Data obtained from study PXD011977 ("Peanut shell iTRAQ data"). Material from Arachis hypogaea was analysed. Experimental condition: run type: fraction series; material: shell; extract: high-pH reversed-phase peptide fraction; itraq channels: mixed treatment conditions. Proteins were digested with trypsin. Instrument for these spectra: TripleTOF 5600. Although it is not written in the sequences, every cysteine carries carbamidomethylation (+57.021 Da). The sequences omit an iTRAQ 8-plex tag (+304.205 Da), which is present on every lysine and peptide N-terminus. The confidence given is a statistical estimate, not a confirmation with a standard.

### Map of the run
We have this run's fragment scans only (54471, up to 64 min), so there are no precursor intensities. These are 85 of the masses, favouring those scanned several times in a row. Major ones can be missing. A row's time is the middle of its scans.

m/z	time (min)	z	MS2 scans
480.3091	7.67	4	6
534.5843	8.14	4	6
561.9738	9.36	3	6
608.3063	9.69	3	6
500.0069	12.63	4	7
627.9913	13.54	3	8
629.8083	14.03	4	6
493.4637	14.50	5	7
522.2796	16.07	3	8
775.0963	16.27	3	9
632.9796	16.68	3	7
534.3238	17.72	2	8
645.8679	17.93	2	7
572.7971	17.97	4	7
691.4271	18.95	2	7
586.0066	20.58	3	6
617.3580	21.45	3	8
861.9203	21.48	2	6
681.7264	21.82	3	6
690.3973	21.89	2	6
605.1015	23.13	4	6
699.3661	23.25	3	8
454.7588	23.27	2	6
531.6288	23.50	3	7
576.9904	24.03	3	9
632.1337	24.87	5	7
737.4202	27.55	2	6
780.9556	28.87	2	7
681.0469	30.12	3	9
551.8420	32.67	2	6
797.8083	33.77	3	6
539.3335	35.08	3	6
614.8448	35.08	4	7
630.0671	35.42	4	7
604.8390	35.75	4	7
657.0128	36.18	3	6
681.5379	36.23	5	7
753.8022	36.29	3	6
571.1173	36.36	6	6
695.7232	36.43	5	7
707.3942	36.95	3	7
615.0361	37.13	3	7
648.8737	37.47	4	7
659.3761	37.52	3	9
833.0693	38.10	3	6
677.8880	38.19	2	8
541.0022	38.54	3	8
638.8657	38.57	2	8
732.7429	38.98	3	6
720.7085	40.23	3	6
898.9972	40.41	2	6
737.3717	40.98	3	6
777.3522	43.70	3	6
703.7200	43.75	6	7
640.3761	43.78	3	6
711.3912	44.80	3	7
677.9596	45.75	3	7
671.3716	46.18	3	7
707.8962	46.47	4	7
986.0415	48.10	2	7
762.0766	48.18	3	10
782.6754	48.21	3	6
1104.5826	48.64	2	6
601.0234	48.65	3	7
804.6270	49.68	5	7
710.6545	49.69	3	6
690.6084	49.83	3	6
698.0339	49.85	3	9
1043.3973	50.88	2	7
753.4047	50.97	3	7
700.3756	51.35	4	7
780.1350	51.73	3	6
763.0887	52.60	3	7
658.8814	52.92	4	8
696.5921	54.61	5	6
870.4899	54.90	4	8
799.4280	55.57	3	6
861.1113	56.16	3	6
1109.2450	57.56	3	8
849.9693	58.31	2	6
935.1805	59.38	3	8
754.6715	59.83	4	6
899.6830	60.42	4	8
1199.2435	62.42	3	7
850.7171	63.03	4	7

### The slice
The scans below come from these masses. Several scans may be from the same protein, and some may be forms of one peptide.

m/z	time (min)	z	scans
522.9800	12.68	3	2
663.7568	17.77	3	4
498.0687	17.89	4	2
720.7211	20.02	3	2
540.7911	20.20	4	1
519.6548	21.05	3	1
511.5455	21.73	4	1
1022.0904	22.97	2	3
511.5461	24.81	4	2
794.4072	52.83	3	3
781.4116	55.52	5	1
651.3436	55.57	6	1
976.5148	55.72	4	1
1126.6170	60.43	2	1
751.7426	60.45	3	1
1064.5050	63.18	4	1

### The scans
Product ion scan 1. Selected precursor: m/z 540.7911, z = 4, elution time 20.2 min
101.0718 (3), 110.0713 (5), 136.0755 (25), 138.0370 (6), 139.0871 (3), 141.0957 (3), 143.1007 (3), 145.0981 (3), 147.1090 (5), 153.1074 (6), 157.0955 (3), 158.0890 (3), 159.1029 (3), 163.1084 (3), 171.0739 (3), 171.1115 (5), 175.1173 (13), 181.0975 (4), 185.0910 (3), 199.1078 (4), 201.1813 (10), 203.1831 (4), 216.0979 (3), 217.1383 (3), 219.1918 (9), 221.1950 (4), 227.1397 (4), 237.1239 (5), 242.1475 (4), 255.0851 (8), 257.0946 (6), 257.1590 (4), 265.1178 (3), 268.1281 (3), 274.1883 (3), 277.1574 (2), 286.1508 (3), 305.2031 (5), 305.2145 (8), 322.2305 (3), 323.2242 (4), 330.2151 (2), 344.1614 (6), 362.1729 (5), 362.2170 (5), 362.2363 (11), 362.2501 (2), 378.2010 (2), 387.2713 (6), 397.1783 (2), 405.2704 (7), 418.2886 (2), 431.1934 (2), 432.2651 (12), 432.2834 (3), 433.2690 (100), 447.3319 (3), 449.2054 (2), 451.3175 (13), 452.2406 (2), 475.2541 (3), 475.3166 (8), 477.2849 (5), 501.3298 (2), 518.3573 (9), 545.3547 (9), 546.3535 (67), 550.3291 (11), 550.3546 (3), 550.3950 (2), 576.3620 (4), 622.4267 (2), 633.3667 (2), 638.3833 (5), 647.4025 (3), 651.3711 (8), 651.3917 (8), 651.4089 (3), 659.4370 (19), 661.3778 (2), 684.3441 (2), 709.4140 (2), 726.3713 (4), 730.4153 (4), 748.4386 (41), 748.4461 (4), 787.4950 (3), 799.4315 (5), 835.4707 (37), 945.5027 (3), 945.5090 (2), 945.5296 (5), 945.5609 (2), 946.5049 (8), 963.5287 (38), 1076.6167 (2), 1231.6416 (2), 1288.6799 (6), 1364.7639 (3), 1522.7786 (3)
Candidates, best first:
1) GIYAYGFERPSAIQQR, 90%
Protein: a variant or close relative of RNA helicase (Ahy_A07g036260, A0A445CFQ1)
Labelled peaks: y1 = 175.1173, y7 = 799.4315, y10 = 1231.6416, y11 = 1288.6799, y12(2+) = 726.3713, y13 = 1522.7786, b1 = 362.2363, b2 = 475.3166, b3 = 638.3833, b4 = 709.4140, y2-NH3 = 286.1508, a2 = 447.3319, imm(Q) = 101.0718, imm(Y) = 136.0755, whole tag = 305.2145
Further peaks fit a co-eluting peptide: QIIQSPTYIVR (3+), giving y2 = 274.1883, y3 = 387.2713, b2 = 546.3535, y4 = 550.3291, b3 = 659.4370, b4 = 787.4950, y7 = 835.4707, y8 = 963.5287

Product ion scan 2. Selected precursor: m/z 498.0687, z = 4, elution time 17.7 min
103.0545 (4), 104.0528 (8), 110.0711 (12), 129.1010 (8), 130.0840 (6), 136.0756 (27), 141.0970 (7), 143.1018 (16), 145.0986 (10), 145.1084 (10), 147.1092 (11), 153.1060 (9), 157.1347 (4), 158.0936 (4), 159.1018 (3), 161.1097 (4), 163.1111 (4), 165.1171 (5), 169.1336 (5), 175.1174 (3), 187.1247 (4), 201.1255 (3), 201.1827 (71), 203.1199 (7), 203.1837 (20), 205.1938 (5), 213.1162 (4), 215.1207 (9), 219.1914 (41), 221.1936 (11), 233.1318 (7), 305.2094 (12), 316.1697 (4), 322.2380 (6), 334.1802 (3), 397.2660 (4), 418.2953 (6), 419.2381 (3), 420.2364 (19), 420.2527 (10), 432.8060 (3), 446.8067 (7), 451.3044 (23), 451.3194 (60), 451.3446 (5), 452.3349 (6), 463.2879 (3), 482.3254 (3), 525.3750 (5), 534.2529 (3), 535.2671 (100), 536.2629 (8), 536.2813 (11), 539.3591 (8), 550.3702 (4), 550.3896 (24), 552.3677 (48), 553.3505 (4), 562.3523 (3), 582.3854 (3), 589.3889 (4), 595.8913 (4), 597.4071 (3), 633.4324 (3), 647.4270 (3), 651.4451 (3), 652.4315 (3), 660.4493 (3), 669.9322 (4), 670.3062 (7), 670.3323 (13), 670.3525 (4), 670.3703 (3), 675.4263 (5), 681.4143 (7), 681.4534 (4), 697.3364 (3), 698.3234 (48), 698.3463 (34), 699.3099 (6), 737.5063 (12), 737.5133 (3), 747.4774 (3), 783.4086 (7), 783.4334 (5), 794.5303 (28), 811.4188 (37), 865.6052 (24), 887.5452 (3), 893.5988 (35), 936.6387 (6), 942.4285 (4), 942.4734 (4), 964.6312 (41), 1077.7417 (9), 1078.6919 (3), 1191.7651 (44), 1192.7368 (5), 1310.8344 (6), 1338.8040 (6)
Candidates, best first:
1) KGVAINFVTK, 99%
Protein: RNA helicase (Ahy_A07g036260, A0A445CFQ1)
Labelled peaks: y1 = 451.3194, y2 = 552.3677, y3 = 651.4451, b1 = 737.5133, b2 = 794.5303, b3 = 893.5988, b4 = 964.6312, b5 = 1077.7417, b5(2+) = 539.3591, b6 = 1191.7651, b7(2+) = 669.9322, y3-H2O = 633.4324, a3 = 865.6052

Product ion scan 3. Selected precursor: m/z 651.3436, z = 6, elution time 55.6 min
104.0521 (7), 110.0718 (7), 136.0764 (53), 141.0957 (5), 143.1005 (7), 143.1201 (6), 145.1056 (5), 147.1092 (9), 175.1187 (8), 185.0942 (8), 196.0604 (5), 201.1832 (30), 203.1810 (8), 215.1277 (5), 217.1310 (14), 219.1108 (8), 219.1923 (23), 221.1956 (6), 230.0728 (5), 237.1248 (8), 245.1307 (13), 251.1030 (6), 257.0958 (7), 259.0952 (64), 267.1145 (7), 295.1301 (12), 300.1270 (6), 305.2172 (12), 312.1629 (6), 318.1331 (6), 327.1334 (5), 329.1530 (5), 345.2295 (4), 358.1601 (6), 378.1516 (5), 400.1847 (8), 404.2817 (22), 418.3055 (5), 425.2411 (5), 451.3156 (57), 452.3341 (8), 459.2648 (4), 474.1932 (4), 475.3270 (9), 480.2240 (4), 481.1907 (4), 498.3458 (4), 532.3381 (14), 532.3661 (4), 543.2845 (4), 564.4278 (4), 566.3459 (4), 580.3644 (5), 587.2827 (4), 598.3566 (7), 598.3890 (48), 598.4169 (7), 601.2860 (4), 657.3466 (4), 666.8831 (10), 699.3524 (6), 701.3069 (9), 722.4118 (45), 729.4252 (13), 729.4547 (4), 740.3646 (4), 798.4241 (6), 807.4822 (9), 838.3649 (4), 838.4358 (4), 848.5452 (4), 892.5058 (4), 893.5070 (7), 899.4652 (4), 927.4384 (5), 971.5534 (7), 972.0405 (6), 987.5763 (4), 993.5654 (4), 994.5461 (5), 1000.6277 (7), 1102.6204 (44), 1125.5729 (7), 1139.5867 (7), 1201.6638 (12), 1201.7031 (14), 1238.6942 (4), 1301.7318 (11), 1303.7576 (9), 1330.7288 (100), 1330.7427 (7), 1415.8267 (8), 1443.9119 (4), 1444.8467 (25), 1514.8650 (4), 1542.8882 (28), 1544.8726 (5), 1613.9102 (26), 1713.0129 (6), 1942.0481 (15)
Candidates, best first:
1) VALQRDDVELVAVNDPFITTDYMTYMFK, 99%
Protein: Glyceraldehyde-3-phosphate dehydrogenase (Ahy_B08g088981, A0A444XWG6)
Labelled peaks: y1 = 451.3156, y2 = 598.3890, y3 = 729.4252, y4 = 892.5058, b1 = 404.2817, b2 = 475.3270, b6 = 987.5763, b7 = 1102.6204, b8 = 1201.7031, b9 = 1330.7288, b10(2+) = 722.4118, b11 = 1542.8882, b12 = 1613.9102, b13 = 1713.0129, b15 = 1942.0481, b9-NH3(2+) = 657.3466, int PF = 245.1307, int TTD = 318.1331, int NDP = 327.1334, int AVND = 400.1847, int PFIT = 459.2648, imm(M) = 104.0521, imm(Y) = 136.0764

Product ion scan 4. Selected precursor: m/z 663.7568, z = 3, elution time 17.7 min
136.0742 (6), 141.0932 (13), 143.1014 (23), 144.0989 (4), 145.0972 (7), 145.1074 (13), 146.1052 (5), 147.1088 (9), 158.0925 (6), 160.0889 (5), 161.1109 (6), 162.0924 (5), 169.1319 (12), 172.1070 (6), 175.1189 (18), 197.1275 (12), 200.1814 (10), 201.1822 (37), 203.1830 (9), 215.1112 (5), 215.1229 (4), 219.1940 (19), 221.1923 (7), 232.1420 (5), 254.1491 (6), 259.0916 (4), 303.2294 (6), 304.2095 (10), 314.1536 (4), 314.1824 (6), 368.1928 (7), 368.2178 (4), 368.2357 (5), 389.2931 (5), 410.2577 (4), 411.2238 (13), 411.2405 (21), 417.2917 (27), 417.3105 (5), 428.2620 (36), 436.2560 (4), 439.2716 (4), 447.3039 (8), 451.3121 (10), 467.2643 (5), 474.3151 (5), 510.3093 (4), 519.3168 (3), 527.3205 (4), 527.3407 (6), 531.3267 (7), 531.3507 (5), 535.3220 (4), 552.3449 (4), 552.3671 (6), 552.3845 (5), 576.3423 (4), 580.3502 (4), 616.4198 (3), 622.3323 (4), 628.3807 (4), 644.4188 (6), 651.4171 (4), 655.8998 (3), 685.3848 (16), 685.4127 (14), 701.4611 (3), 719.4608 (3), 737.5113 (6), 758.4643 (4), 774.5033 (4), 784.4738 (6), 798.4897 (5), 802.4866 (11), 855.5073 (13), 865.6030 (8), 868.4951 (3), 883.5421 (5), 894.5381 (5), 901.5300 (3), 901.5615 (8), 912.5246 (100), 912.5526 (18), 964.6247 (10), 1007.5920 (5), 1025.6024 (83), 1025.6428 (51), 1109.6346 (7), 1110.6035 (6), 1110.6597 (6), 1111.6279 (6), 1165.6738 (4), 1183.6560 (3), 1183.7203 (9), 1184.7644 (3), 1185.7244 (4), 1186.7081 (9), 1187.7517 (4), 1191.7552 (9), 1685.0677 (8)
The same neutral mass as scan 2, in a different charge state and at about the same time. Recurring here: scan 2's b1, b4, b6, y1 and y2.
Candidates, best first:
1) KGVAINFVTK, 90%
Protein: RNA helicase (Ahy_A07g036260, A0A445CFQ1)
Labelled peaks: y1 = 451.3121, y2 = 552.3671, y4 = 798.4897, y5 = 912.5526, y6 = 1025.6428, b1 = 737.5113, b3(2+) = 447.3039, b4 = 964.6247, b6 = 1191.7552, b8(2+) = 719.4608, y5-H2O = 894.5381, b4-NH3(2+) = 474.3151, a3 = 865.6030

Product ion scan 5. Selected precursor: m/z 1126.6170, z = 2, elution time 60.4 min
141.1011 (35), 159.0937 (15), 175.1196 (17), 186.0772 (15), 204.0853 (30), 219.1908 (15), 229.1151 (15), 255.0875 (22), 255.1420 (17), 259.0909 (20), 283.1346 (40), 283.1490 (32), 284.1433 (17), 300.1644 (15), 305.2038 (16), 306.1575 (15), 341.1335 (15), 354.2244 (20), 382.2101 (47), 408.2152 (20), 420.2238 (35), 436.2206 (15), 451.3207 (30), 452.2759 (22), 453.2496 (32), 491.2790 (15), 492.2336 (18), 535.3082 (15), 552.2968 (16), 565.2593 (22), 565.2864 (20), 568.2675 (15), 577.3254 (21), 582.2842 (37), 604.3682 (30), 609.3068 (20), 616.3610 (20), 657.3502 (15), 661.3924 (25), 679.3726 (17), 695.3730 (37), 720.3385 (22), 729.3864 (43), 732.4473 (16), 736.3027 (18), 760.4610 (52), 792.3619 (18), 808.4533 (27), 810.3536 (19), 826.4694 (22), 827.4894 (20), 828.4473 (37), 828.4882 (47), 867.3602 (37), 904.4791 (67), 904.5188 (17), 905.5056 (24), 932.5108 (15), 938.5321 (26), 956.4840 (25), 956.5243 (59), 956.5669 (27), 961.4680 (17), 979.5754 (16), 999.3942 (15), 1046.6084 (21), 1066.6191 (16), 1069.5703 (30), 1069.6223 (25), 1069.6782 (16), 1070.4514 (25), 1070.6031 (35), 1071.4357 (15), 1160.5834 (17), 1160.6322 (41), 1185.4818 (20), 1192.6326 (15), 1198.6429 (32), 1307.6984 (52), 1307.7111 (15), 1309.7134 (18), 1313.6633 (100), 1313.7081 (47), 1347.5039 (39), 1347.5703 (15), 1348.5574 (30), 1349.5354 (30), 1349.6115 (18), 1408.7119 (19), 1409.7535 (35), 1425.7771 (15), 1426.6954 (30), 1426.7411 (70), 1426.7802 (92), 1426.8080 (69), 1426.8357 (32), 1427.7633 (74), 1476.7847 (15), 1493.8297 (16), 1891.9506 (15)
Candidates, best first:
1) FYNVQIEDLPANVAELL, 90%
Protein: a variant or close relative of RNA helicase (Ahy_A07g036260, A0A445CFQ1)
Labelled peaks: y8 = 826.4694, b1 = 452.2759, b3 = 729.3864, b4 = 828.4473, b5 = 956.5243, b7 = 1198.6429, b8 = 1313.6633, b9 = 1426.7411, y8-H2O = 808.4533, b9-NH3 = 1409.7535

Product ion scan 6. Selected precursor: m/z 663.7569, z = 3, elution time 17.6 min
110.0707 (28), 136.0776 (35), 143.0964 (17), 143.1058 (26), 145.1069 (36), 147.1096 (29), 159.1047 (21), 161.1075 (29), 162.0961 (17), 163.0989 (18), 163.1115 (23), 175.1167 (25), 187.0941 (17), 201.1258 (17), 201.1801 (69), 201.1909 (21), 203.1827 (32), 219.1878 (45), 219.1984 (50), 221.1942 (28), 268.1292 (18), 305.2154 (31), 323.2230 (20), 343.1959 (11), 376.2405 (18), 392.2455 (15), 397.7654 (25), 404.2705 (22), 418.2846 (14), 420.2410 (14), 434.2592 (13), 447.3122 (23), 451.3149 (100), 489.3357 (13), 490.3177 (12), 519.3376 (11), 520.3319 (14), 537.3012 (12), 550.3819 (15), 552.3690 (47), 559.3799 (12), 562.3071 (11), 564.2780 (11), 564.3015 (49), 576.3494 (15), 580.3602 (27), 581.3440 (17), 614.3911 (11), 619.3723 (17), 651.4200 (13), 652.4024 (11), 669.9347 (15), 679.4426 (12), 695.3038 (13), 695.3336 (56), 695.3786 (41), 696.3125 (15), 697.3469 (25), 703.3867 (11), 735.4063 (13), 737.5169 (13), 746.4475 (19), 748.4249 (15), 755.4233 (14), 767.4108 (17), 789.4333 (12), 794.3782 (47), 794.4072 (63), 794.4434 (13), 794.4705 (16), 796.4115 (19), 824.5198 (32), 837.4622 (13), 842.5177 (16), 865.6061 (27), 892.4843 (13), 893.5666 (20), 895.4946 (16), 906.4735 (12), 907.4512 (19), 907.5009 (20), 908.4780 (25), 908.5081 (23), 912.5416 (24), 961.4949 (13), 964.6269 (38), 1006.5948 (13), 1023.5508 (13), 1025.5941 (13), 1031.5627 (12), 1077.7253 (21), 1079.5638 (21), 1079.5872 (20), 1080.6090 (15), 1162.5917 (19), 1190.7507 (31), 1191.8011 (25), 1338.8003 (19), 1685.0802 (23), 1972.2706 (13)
Same precursor as scan 4 and at about the same time. Recurring here: scan 4's b1, b3(2+), b4, y1, y2 and y5.
Candidates, best first:
1) KGVAINFVTK, 90%
Protein: RNA helicase (Ahy_A07g036260, A0A445CFQ1)
Labelled peaks: y1 = 451.3149, y2 = 552.3690, y5 = 912.5416, b1 = 737.5169, b2(2+) = 397.7654, b3(2+) = 447.3122, b4 = 964.6269, b5 = 1077.7253, b7(2+) = 669.9347, a3 = 865.6061, whole tag = 305.2154

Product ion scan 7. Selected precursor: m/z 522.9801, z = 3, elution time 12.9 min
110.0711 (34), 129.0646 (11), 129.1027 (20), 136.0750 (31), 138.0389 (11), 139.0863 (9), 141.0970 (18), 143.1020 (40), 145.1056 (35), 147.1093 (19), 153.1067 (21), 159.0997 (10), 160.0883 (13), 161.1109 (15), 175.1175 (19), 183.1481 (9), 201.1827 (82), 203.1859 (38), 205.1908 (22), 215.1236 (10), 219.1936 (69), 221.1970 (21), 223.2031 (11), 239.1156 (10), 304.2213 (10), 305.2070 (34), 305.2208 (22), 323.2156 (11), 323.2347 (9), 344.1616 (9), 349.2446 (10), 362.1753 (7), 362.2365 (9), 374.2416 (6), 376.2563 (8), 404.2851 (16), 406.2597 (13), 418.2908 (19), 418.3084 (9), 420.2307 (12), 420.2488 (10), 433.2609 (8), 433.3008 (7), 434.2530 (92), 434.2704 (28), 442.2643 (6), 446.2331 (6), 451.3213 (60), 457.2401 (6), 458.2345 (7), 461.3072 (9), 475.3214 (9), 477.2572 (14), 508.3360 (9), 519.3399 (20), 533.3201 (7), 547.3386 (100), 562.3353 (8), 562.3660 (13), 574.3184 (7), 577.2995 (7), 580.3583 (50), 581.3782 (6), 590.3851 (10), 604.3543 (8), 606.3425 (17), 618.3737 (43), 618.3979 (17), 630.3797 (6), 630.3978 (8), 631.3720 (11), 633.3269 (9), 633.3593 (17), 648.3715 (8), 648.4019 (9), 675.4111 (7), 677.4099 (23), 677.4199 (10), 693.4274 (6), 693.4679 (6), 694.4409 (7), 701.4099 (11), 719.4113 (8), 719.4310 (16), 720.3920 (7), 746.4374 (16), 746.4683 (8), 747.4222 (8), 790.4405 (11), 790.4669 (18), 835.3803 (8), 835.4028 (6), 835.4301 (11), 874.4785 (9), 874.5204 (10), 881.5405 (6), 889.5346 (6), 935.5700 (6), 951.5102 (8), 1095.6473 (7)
Candidates, best first:
1) ELAQQIEK, 99%
Protein: RNA helicase (Ahy_A07g036260, A0A445CFQ1)
Labelled peaks: y1 = 451.3213, y2 = 580.3583, b1 = 434.2530, b2 = 547.3386, b3 = 618.3737, b4 = 746.4374, b5 = 874.4785, a1 = 406.2597, a2 = 519.3399, a3 = 590.3851

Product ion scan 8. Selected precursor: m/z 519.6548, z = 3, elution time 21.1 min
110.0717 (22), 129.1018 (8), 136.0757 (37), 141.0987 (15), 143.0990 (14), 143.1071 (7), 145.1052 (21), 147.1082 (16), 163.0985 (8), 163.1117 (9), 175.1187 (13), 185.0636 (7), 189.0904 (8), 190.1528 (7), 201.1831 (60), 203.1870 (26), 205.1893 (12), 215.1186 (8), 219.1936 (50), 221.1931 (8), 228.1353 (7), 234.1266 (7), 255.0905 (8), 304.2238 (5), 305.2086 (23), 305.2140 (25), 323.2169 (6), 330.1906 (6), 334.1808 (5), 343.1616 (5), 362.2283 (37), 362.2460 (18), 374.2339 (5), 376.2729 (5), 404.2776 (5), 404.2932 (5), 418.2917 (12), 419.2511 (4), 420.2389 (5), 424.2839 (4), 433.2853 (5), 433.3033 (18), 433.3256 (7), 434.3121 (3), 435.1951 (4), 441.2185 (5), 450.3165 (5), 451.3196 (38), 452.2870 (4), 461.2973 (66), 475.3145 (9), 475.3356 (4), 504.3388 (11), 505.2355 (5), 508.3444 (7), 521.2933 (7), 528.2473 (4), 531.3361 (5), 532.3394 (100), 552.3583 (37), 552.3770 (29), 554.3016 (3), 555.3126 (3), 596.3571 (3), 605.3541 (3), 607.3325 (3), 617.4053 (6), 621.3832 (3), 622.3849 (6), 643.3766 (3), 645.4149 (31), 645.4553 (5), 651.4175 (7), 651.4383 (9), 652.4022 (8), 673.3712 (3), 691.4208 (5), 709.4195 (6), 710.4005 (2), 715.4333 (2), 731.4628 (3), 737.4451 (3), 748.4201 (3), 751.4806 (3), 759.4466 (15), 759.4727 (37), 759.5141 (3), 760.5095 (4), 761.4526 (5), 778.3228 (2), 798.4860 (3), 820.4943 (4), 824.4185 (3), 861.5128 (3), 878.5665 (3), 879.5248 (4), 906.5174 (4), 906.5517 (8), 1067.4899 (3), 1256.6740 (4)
Against scan 2, the neutral mass is about 432.30 Da lighter. Shared peaks include that scan's y1, y2 and y3. Moved by the same mass: scan 2's b2 to 362.2283 (b1 here), b3 to 461.2973 (b2 here), b4 to 532.3394 (b3 here), b6 to 759.4727 (b5 here).
Candidates, best first:
1) GVAINFVTK, 99%
Protein: RNA helicase (Ahy_A07g036260, A0A445CFQ1)
Labelled peaks: y1 = 451.3196, y2 = 552.3583, y3 = 651.4383, b1 = 362.2283, b2 = 461.2973, b3 = 532.3394, b4 = 645.4149, b5 = 759.4727, b6 = 906.5517, a2 = 433.3033, a3 = 504.3388, whole tag = 305.2140

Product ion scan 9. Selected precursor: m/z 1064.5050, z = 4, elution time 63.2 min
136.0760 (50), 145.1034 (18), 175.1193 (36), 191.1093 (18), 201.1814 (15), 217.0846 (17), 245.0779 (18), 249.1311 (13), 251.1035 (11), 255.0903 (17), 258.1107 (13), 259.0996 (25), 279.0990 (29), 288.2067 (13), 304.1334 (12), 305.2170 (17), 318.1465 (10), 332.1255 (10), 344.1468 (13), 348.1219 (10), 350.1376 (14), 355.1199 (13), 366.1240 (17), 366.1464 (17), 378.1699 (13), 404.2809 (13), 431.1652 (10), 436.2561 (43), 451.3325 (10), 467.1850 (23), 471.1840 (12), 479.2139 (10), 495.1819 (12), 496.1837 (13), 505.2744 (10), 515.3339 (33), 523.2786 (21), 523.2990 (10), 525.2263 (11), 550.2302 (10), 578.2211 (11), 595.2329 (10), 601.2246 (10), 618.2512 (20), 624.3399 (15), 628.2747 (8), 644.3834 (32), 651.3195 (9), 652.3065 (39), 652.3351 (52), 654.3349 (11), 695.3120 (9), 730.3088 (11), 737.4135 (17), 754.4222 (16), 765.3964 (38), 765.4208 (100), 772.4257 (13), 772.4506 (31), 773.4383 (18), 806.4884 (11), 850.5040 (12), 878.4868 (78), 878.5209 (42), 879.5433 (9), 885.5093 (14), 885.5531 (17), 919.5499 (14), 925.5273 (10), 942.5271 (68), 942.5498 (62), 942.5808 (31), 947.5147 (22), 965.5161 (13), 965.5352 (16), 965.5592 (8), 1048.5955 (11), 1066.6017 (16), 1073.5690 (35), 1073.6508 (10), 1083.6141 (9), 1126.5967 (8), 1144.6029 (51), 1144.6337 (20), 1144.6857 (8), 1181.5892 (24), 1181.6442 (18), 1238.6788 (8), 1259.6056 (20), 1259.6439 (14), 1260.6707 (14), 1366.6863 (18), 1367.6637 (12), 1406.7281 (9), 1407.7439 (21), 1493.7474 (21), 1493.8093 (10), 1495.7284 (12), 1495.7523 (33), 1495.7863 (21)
Candidates, best first:
1) MSELLSTDGQEFFTSYDEVYDSFDAMGLQENLLR, 99%
Protein: a variant or close relative of RNA helicase (Ahy_A07g036260, A0A445CFQ1)
Labelled peaks: y1 = 175.1193, y2 = 288.2067, y4 = 515.3339, y5 = 644.3834, y6 = 772.4257, y7 = 885.5093, y8 = 942.5271, y9 = 1073.5690, y10 = 1144.6029, y11 = 1259.6439, y12 = 1406.7281, y13 = 1493.7474, b1 = 436.2561, b2 = 523.2786, b3 = 652.3351, b4 = 765.4208, b5 = 878.4868, b6 = 965.5352, b8 = 1181.5892, b10 = 1366.6863, b11 = 1495.7284, y6-H2O = 754.4222, y8-NH3 = 925.5273, y10-H2O = 1126.5967, b2-H2O = 505.2744, b6-H2O = 947.5147, a3 = 624.3399, a4 = 737.4135, a5 = 850.5040, int SE = 217.0846, int DE = 245.0779, int SY = 251.1035, int QE = 258.1107, int YD = 279.0990, int DSF-H2O = 332.1255, int DEV = 344.1468, int DSF = 350.1376, int VYD = 378.1699, imm(Y) = 136.0760

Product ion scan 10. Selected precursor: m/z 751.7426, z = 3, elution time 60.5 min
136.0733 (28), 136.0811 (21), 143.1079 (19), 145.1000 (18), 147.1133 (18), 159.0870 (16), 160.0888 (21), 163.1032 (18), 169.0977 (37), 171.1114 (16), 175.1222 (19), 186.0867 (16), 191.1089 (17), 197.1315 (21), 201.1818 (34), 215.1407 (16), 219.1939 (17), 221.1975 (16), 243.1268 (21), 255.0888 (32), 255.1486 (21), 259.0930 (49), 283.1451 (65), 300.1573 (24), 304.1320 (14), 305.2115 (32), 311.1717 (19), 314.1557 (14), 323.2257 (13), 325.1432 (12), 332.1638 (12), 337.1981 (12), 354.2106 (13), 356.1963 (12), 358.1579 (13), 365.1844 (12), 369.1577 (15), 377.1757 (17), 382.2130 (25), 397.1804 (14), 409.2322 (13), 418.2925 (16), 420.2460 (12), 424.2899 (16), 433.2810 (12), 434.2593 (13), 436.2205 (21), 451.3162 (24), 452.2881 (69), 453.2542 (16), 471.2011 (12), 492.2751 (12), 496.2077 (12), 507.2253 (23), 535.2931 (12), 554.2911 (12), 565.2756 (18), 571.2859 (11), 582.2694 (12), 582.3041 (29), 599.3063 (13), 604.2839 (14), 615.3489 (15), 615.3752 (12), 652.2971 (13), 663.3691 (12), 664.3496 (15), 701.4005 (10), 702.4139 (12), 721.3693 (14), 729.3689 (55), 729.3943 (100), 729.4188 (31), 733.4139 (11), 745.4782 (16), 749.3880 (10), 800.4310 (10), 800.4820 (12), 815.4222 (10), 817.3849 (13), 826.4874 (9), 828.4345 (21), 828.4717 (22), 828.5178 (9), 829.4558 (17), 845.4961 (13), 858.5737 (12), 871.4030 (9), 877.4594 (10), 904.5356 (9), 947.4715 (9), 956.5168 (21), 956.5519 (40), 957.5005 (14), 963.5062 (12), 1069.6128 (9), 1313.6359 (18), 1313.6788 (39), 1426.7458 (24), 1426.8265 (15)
Candidates, best first:
1) FYNVQIEDLPANVAELL picked at isotope +1, 98%
Protein: a variant or close relative of RNA helicase (Ahy_A07g036260, A0A445CFQ1)
Labelled peaks: y7 = 729.4188, y8 = 826.4874, b1 = 452.2881, b2 = 615.3489, b3 = 729.3943, b4 = 828.4717, b5 = 956.5168, b6 = 1069.6128, b8 = 1313.6788, b9 = 1426.7458, a1 = 424.2899, a3 = 701.4005, imm(Y) = 136.0733

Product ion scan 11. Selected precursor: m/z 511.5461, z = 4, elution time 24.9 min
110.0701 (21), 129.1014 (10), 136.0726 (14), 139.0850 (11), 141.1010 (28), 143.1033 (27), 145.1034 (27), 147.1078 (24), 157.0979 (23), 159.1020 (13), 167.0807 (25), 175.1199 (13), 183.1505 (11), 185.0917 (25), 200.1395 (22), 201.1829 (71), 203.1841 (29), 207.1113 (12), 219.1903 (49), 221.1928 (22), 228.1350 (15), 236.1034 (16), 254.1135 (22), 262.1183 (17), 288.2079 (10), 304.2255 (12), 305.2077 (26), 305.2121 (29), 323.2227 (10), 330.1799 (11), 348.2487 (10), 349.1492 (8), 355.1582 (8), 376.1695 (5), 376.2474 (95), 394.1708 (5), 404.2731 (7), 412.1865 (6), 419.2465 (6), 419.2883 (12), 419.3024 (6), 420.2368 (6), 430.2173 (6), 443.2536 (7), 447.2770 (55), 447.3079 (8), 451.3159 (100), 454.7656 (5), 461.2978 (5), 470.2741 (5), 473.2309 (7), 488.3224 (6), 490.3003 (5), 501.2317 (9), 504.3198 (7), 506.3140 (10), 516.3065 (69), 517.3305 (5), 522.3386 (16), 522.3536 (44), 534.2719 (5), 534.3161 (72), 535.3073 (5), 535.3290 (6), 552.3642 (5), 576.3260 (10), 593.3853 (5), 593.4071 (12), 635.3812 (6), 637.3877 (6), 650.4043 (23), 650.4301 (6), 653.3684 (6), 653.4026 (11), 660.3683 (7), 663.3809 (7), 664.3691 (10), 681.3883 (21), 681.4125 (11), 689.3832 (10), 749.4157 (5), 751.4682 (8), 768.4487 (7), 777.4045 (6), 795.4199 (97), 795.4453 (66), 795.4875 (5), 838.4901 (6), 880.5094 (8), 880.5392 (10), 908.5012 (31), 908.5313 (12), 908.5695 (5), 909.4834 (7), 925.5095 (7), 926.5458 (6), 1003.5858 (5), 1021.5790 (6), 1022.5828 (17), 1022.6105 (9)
Candidates, best first:
1) AASFNIIPSSTGAAK, 99%
Protein: Glyceraldehyde-3-phosphate dehydrogenase (Ahy_B08g088981, A0A444XWG6)
Labelled peaks: y1 = 451.3159, y2 = 522.3536, y3 = 593.3853, y4 = 650.4043, y5 = 751.4682, y6 = 838.4901, y7 = 925.5095, y8 = 1022.5828, b1 = 376.2474, b2 = 447.2770, b3 = 534.3161, b4 = 681.3883, b5 = 795.4199, b6 = 908.5012, b7 = 1021.5790, b3-H2O = 516.3065, b4-H2O = 663.3809, b5-H2O = 777.4045, b7-H2O = 1003.5858, a1 = 348.2487, a2 = 419.2883, a3 = 506.3140, a6 = 880.5094, int SFN = 349.1492, whole tag = 305.2121

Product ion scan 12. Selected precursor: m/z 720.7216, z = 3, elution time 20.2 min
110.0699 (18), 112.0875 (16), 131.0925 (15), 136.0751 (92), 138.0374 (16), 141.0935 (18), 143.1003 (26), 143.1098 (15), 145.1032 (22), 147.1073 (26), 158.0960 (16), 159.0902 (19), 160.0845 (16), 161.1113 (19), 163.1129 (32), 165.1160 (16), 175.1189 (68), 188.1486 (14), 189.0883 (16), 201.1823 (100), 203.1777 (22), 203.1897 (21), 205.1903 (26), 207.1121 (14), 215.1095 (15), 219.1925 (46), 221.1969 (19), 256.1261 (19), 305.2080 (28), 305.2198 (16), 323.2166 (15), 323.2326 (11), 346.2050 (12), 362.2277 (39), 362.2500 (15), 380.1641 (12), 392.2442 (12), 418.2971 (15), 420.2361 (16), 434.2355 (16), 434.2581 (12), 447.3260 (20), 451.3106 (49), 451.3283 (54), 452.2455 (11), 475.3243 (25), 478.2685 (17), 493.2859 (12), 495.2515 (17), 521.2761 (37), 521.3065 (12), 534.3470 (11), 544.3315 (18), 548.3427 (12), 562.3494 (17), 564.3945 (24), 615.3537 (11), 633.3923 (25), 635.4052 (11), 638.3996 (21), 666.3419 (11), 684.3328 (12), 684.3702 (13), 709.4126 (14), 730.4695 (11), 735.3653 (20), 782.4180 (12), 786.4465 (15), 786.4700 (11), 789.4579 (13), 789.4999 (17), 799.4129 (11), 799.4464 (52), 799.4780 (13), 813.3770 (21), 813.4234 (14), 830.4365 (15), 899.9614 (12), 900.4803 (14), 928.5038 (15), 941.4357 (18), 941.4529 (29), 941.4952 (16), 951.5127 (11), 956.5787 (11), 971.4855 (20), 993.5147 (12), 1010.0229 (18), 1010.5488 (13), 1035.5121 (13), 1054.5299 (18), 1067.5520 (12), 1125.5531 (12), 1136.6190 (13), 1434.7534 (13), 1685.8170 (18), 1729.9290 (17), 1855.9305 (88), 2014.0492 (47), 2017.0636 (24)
Same neutral mass as scan 1, in a different charge state and at about the same time. Recurring here: that scan's b1, b2, b4, y1 and y7.
Candidates, best first:
1) GIYAYGFERPSAIQQR, 99%
Protein: a variant or close relative of RNA helicase (Ahy_A07g036260, A0A445CFQ1)
Labelled peaks: y1 = 175.1189, y5 = 615.3537, y7 = 799.4464, y8(2+) = 478.2685, y14 = 1685.8170, y15(2+) = 899.9614, b1 = 362.2277, b2 = 475.3243, b4 = 709.4126, b13 = 1729.9290, b15(2+) = 993.5147, y6-H2O = 684.3702, y7-NH3 = 782.4180, y9-NH3 = 1067.5520, a2 = 447.3260, int PSA = 256.1261, imm(R-NH3) = 112.0875, imm(Y) = 136.0751

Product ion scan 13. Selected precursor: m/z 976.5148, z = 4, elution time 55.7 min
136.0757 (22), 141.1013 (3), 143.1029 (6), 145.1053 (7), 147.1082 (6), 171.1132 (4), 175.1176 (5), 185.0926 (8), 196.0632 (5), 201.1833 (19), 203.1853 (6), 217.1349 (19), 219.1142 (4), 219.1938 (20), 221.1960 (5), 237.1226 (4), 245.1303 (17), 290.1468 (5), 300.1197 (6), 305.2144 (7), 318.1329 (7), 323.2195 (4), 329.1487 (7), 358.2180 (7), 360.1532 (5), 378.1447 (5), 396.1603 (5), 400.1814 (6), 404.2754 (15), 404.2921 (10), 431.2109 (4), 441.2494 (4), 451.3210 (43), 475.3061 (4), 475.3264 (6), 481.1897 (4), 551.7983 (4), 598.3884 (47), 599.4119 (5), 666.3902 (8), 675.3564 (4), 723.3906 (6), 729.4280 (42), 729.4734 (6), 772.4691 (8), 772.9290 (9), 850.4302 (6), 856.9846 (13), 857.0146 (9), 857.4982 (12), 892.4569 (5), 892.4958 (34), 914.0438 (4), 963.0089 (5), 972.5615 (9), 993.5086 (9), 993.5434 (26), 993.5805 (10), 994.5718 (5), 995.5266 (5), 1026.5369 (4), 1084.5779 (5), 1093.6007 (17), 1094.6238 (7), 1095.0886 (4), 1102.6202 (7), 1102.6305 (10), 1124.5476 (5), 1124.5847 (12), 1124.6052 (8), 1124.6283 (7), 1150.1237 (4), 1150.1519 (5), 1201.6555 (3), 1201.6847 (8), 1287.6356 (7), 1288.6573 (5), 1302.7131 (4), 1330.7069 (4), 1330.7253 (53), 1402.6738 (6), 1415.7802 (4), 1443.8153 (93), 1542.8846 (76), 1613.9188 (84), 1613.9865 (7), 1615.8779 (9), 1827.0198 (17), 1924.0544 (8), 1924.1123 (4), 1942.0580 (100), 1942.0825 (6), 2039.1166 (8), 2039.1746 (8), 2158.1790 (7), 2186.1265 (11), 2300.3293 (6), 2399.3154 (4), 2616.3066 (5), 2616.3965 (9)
Same neutral mass as scan 3, in a different charge state and at about the same time. Shared peaks include scan 3's b9, b11, b12, b15, y1, y2, y3 and y4.
Candidates, best first:
1) VALQRDDVELVAVNDPFITTDYMTYMFK, 99%
Protein: Glyceraldehyde-3-phosphate dehydrogenase (Ahy_B08g088981, A0A444XWG6)
Labelled peaks: y1 = 451.3210, y2 = 598.3884, y3 = 729.4280, y4 = 892.4958, y5 = 993.5434, y6 = 1124.5847, y7 = 1287.6356, y8 = 1402.6738, b1 = 404.2754, b2 = 475.3264, b7 = 1102.6202, b8 = 1201.6847, b9 = 1330.7253, b10 = 1443.8153, b11 = 1542.8846, b12 = 1613.9188, b14 = 1827.0198, b15 = 1942.0580, b16 = 2039.1166, b17(2+) = 1093.6007, b18(2+) = 1150.1237, b21 = 2616.3965, y11-H2O(2+) = 850.4302, b15-H2O = 1924.0544, b15-NH3(2+) = 963.0089, b17-H2O(2+) = 1084.5779, int VA = 171.1132, int PF-CO = 217.1349, int PF = 245.1303, int TTD-H2O = 300.1197, int TTD = 318.1329, int VND = 329.1487, int YMT = 396.1603, int AVND = 400.1814, imm(Y) = 136.0757, whole tag = 305.2144

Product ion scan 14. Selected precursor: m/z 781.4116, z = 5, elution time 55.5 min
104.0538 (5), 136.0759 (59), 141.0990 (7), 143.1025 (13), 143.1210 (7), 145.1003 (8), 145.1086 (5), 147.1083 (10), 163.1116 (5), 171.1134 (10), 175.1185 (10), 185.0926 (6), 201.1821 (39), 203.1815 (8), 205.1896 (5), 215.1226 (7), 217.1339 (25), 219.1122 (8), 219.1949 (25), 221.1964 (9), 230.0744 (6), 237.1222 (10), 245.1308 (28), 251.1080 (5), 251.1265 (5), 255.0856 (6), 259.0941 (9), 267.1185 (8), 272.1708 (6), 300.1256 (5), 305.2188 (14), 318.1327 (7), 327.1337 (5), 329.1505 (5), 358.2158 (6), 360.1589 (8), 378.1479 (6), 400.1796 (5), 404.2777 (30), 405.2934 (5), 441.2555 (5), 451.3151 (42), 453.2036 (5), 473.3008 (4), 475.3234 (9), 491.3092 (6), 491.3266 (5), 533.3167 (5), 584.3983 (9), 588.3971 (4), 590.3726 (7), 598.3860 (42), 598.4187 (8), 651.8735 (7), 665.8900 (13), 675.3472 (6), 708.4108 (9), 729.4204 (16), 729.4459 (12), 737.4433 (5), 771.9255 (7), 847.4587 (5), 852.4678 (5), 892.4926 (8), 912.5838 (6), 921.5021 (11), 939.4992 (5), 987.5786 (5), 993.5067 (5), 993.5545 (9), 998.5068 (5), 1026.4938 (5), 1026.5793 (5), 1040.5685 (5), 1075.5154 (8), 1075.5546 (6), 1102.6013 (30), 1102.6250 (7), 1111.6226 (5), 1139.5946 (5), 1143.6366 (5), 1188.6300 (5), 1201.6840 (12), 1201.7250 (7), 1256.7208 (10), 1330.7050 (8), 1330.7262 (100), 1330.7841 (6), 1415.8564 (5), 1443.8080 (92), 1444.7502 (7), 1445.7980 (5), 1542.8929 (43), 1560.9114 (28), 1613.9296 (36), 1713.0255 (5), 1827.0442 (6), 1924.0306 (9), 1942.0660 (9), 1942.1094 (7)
The same neutral mass as scan 3, in a different charge state and at about the same time. Shared peaks include scan 3's b9, b11, b12, b15, y1, y2, y3 and y4.
Candidates, best first:
1) VALQRDDVELVAVNDPFITTDYMTYMFK, 99%
Protein: Glyceraldehyde-3-phosphate dehydrogenase (Ahy_B08g088981, A0A444XWG6)
Labelled peaks: y1 = 451.3151, y2 = 598.3860, y3 = 729.4204, y4 = 892.4926, y5 = 993.5545, b1 = 404.2777, b2 = 475.3234, b3 = 588.3971, b6 = 987.5786, b7 = 1102.6250, b8 = 1201.6840, b9 = 1330.7262, b10 = 1443.8080, b11 = 1542.8929, b12 = 1613.9296, b14 = 1827.0442, b15 = 1942.0660, b15-H2O = 1924.0306, int VA = 171.1134, int PF-CO = 217.1339, int PF = 245.1308, int AVND = 400.1796, imm(M) = 104.0538, imm(Y) = 136.0759

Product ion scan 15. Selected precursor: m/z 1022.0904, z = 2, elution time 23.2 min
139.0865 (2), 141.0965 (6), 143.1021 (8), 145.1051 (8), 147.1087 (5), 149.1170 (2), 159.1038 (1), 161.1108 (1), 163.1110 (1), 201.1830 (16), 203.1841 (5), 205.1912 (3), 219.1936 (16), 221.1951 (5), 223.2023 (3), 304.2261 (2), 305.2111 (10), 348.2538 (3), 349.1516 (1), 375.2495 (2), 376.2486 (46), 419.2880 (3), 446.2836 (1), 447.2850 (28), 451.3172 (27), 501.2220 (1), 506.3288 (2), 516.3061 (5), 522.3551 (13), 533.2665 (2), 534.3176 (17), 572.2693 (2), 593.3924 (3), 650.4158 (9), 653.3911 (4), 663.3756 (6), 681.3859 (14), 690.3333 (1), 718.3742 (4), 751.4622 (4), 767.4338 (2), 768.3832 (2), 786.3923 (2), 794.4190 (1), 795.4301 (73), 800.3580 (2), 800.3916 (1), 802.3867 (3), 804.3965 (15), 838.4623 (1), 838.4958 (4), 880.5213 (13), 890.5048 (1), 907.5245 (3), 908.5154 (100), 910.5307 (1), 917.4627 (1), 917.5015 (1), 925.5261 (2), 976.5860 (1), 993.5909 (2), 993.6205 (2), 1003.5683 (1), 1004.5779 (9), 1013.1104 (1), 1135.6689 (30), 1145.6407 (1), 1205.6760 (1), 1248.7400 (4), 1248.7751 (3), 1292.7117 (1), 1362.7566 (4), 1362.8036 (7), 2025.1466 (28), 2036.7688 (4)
The same neutral mass as scan 11, in a different charge state, but 2 min earlier. Shared peaks include scan 11's b6, y1, y2, y3, y4, y5, y6 and y7.
Candidates, best first:
1) AASFNIIPSSTGAAK, 99%
Protein: Glyceraldehyde-3-phosphate dehydrogenase (Ahy_B08g088981, A0A444XWG6)
Labelled peaks: y1 = 451.3172, y2 = 522.3551, y3 = 593.3924, y4 = 650.4158, y5 = 751.4622, y6 = 838.4958, y7 = 925.5261, y9 = 1135.6689, y10 = 1248.7400, y11 = 1362.8036, b1 = 376.2486, b2 = 447.2850, b3 = 534.3176, b4 = 681.3859, b5 = 795.4301, b6 = 908.5154, b9 = 1205.6760, b10 = 1292.7117, y7-H2O = 907.5245, b3-H2O = 516.3061, b4-H2O = 663.3756, b6-H2O = 890.5048, b7-NH3 = 1004.5779, a1 = 348.2538, a2 = 419.2880, a3 = 506.3288, a4 = 653.3911, a5 = 767.4338, a6 = 880.5213, int SFN = 349.1516, whole tag = 305.2111

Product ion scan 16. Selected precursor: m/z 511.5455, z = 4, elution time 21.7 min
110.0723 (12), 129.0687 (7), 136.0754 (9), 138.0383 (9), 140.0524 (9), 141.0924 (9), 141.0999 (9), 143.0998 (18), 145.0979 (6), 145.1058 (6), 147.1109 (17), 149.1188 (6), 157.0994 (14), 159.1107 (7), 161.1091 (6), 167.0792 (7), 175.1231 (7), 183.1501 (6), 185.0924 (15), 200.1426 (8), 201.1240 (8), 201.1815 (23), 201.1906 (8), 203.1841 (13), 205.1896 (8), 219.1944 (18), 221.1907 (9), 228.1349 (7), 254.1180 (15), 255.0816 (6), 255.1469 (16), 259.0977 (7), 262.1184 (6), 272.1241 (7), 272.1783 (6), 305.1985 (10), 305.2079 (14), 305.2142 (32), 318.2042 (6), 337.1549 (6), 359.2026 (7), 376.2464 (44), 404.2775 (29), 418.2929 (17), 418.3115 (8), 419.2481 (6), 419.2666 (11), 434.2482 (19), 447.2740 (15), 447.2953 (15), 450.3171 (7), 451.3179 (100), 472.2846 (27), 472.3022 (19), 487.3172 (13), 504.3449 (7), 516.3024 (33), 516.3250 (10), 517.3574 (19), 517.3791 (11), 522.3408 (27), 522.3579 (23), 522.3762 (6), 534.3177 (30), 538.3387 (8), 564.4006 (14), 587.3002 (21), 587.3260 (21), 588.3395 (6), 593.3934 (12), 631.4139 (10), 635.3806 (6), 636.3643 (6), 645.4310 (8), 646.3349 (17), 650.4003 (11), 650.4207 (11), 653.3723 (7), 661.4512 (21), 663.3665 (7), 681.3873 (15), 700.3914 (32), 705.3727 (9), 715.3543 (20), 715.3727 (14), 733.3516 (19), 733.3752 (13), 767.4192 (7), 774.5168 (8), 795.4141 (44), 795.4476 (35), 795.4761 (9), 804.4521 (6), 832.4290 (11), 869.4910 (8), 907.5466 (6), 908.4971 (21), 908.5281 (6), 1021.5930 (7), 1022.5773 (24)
The same precursor as scan 11, but 3 min earlier. Recurring here: that scan's b1, b3, b4, b7, y1, y2, y3 and y8.
Candidates, best first:
1) AASFNIIPSSTGAAK, 99%
Protein: Glyceraldehyde-3-phosphate dehydrogenase (Ahy_B08g088981, A0A444XWG6)
Labelled peaks: y1 = 451.3179, y2 = 522.3579, y3 = 593.3934, y4 = 650.4207, y8 = 1022.5773, b1 = 376.2464, b2 = 447.2953, b3 = 534.3177, b4 = 681.3873, b6 = 908.5281, b7 = 1021.5930, y2-H2O = 504.3449, y7-NH3 = 908.4971, b3-H2O = 516.3024, b4-H2O = 663.3665, int PSS = 272.1241, whole tag = 305.2142

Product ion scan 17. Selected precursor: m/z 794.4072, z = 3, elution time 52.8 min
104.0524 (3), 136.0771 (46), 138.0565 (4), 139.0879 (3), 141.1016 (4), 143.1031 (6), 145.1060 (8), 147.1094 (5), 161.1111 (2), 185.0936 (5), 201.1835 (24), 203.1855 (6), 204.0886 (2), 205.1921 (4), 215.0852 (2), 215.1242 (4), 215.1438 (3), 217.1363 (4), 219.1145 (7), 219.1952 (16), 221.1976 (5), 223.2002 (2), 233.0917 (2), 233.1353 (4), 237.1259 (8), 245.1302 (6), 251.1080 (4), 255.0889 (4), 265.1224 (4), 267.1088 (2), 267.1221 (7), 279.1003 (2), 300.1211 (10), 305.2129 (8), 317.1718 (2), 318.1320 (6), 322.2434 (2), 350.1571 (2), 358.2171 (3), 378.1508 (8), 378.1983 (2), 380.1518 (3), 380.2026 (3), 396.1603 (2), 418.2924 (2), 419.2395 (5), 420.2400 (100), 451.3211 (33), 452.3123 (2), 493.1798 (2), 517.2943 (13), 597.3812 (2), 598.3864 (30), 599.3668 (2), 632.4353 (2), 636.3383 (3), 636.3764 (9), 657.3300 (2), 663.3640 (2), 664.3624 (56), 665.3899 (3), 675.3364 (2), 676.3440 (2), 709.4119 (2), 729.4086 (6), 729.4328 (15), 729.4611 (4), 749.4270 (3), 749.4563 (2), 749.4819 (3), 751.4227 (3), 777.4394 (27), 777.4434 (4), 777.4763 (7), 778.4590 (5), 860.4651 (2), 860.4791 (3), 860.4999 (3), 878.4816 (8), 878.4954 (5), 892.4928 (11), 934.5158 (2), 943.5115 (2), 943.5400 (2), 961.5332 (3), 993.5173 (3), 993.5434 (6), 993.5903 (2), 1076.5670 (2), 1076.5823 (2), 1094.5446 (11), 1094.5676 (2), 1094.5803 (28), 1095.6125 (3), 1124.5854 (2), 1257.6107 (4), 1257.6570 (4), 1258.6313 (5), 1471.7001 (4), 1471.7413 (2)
Relative to scan 3, this peptide measures about 1521.82 Da lighter. Shared peaks include that scan's y1, y2, y3 and y4. Shifted by that mass: that scan's b15 to 420.2400 (b1 here).
Candidates, best first:
1) DPFITTDYMTYMFK, 99%
Protein: Glyceraldehyde-3-phosphate dehydrogenase (Ahy_B08g088981, A0A444XWG6)
Labelled peaks: y1 = 451.3211, y2 = 598.3864, y3 = 729.4328, y4 = 892.4928, y5 = 993.5434, y6 = 1124.5854, b1 = 420.2400, b2 = 517.2943, b3 = 664.3624, b4 = 777.4434, b5 = 878.4954, b7 = 1094.5676, b5-H2O = 860.4791, b6-H2O = 961.5332, b7-H2O = 1076.5670, b10-H2O = 1471.7001, a3 = 636.3764, a4 = 749.4563, int PF-CO = 217.1363, int PF = 245.1302, int DY = 279.1003, int TTD-H2O = 300.1211, int TTD = 318.1320, int YMT-H2O = 378.1508, int YMT = 396.1603, int PFITTD = 675.3364, imm(M) = 104.0524, imm(Y) = 136.0771, whole tag = 305.2129

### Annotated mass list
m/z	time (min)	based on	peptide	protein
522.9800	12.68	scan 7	ELAQQIEK	RNA helicase (A0A445CFQ1)
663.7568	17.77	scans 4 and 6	KGVAINFVTK	RNA helicase (A0A445CFQ1)
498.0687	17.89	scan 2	KGVAINFVTK	RNA helicase (A0A445CFQ1)
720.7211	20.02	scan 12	GIYAYGFERPSAIQQR	a variant or close relative of RNA helicase (A0A445CFQ1)
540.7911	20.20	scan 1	GIYAYGFERPSAIQQR	a variant or close relative of RNA helicase (A0A445CFQ1)
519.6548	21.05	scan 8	GVAINFVTK	RNA helicase (A0A445CFQ1)
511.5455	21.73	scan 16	AASFNIIPSSTGAAK	Glyceraldehyde-3-phosphate dehydrogenase (A0A444XWG6)
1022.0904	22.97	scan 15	AASFNIIPSSTGAAK	Glyceraldehyde-3-phosphate dehydrogenase (A0A444XWG6)
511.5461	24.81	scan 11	AASFNIIPSSTGAAK	Glyceraldehyde-3-phosphate dehydrogenase (A0A444XWG6)
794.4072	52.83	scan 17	DPFITTDYMTYMFK	Glyceraldehyde-3-phosphate dehydrogenase (A0A444XWG6)
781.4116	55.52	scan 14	VALQRDDVELVAVNDPFITTDYMTYMFK	Glyceraldehyde-3-phosphate dehydrogenase (A0A444XWG6)
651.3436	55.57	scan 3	VALQRDDVELVAVNDPFITTDYMTYMFK	Glyceraldehyde-3-phosphate dehydrogenase (A0A444XWG6)
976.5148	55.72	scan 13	VALQRDDVELVAVNDPFITTDYMTYMFK	Glyceraldehyde-3-phosphate dehydrogenase (A0A444XWG6)
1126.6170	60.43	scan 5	FYNVQIEDLPANVAELL	a variant or close relative of RNA helicase (A0A445CFQ1)
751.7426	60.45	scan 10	FYNVQIEDLPANVAELL picked at isotope +1	a variant or close relative of RNA helicase (A0A445CFQ1)
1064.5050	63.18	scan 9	MSELLSTDGQEFFTSYDEVYDSFDAMGLQENLLR	a variant or close relative of RNA helicase (A0A445CFQ1)

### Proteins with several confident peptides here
- Scans 1, 2, 4, 5, 6, 7, 8, 9, 10 and 12: 6 peptides of RNA helicase (Ahy_A07g036260, A0A445CFQ1) or of its close relatives.
- Scans 3, 11, 13, 14, 15, 16 and 17: 3 peptides of Glyceraldehyde-3-phosphate dehydrogenase (Ahy_B08g088981, A0A444XWG6). These scans cover residues 21-48 and 203-217 of its 336 residues.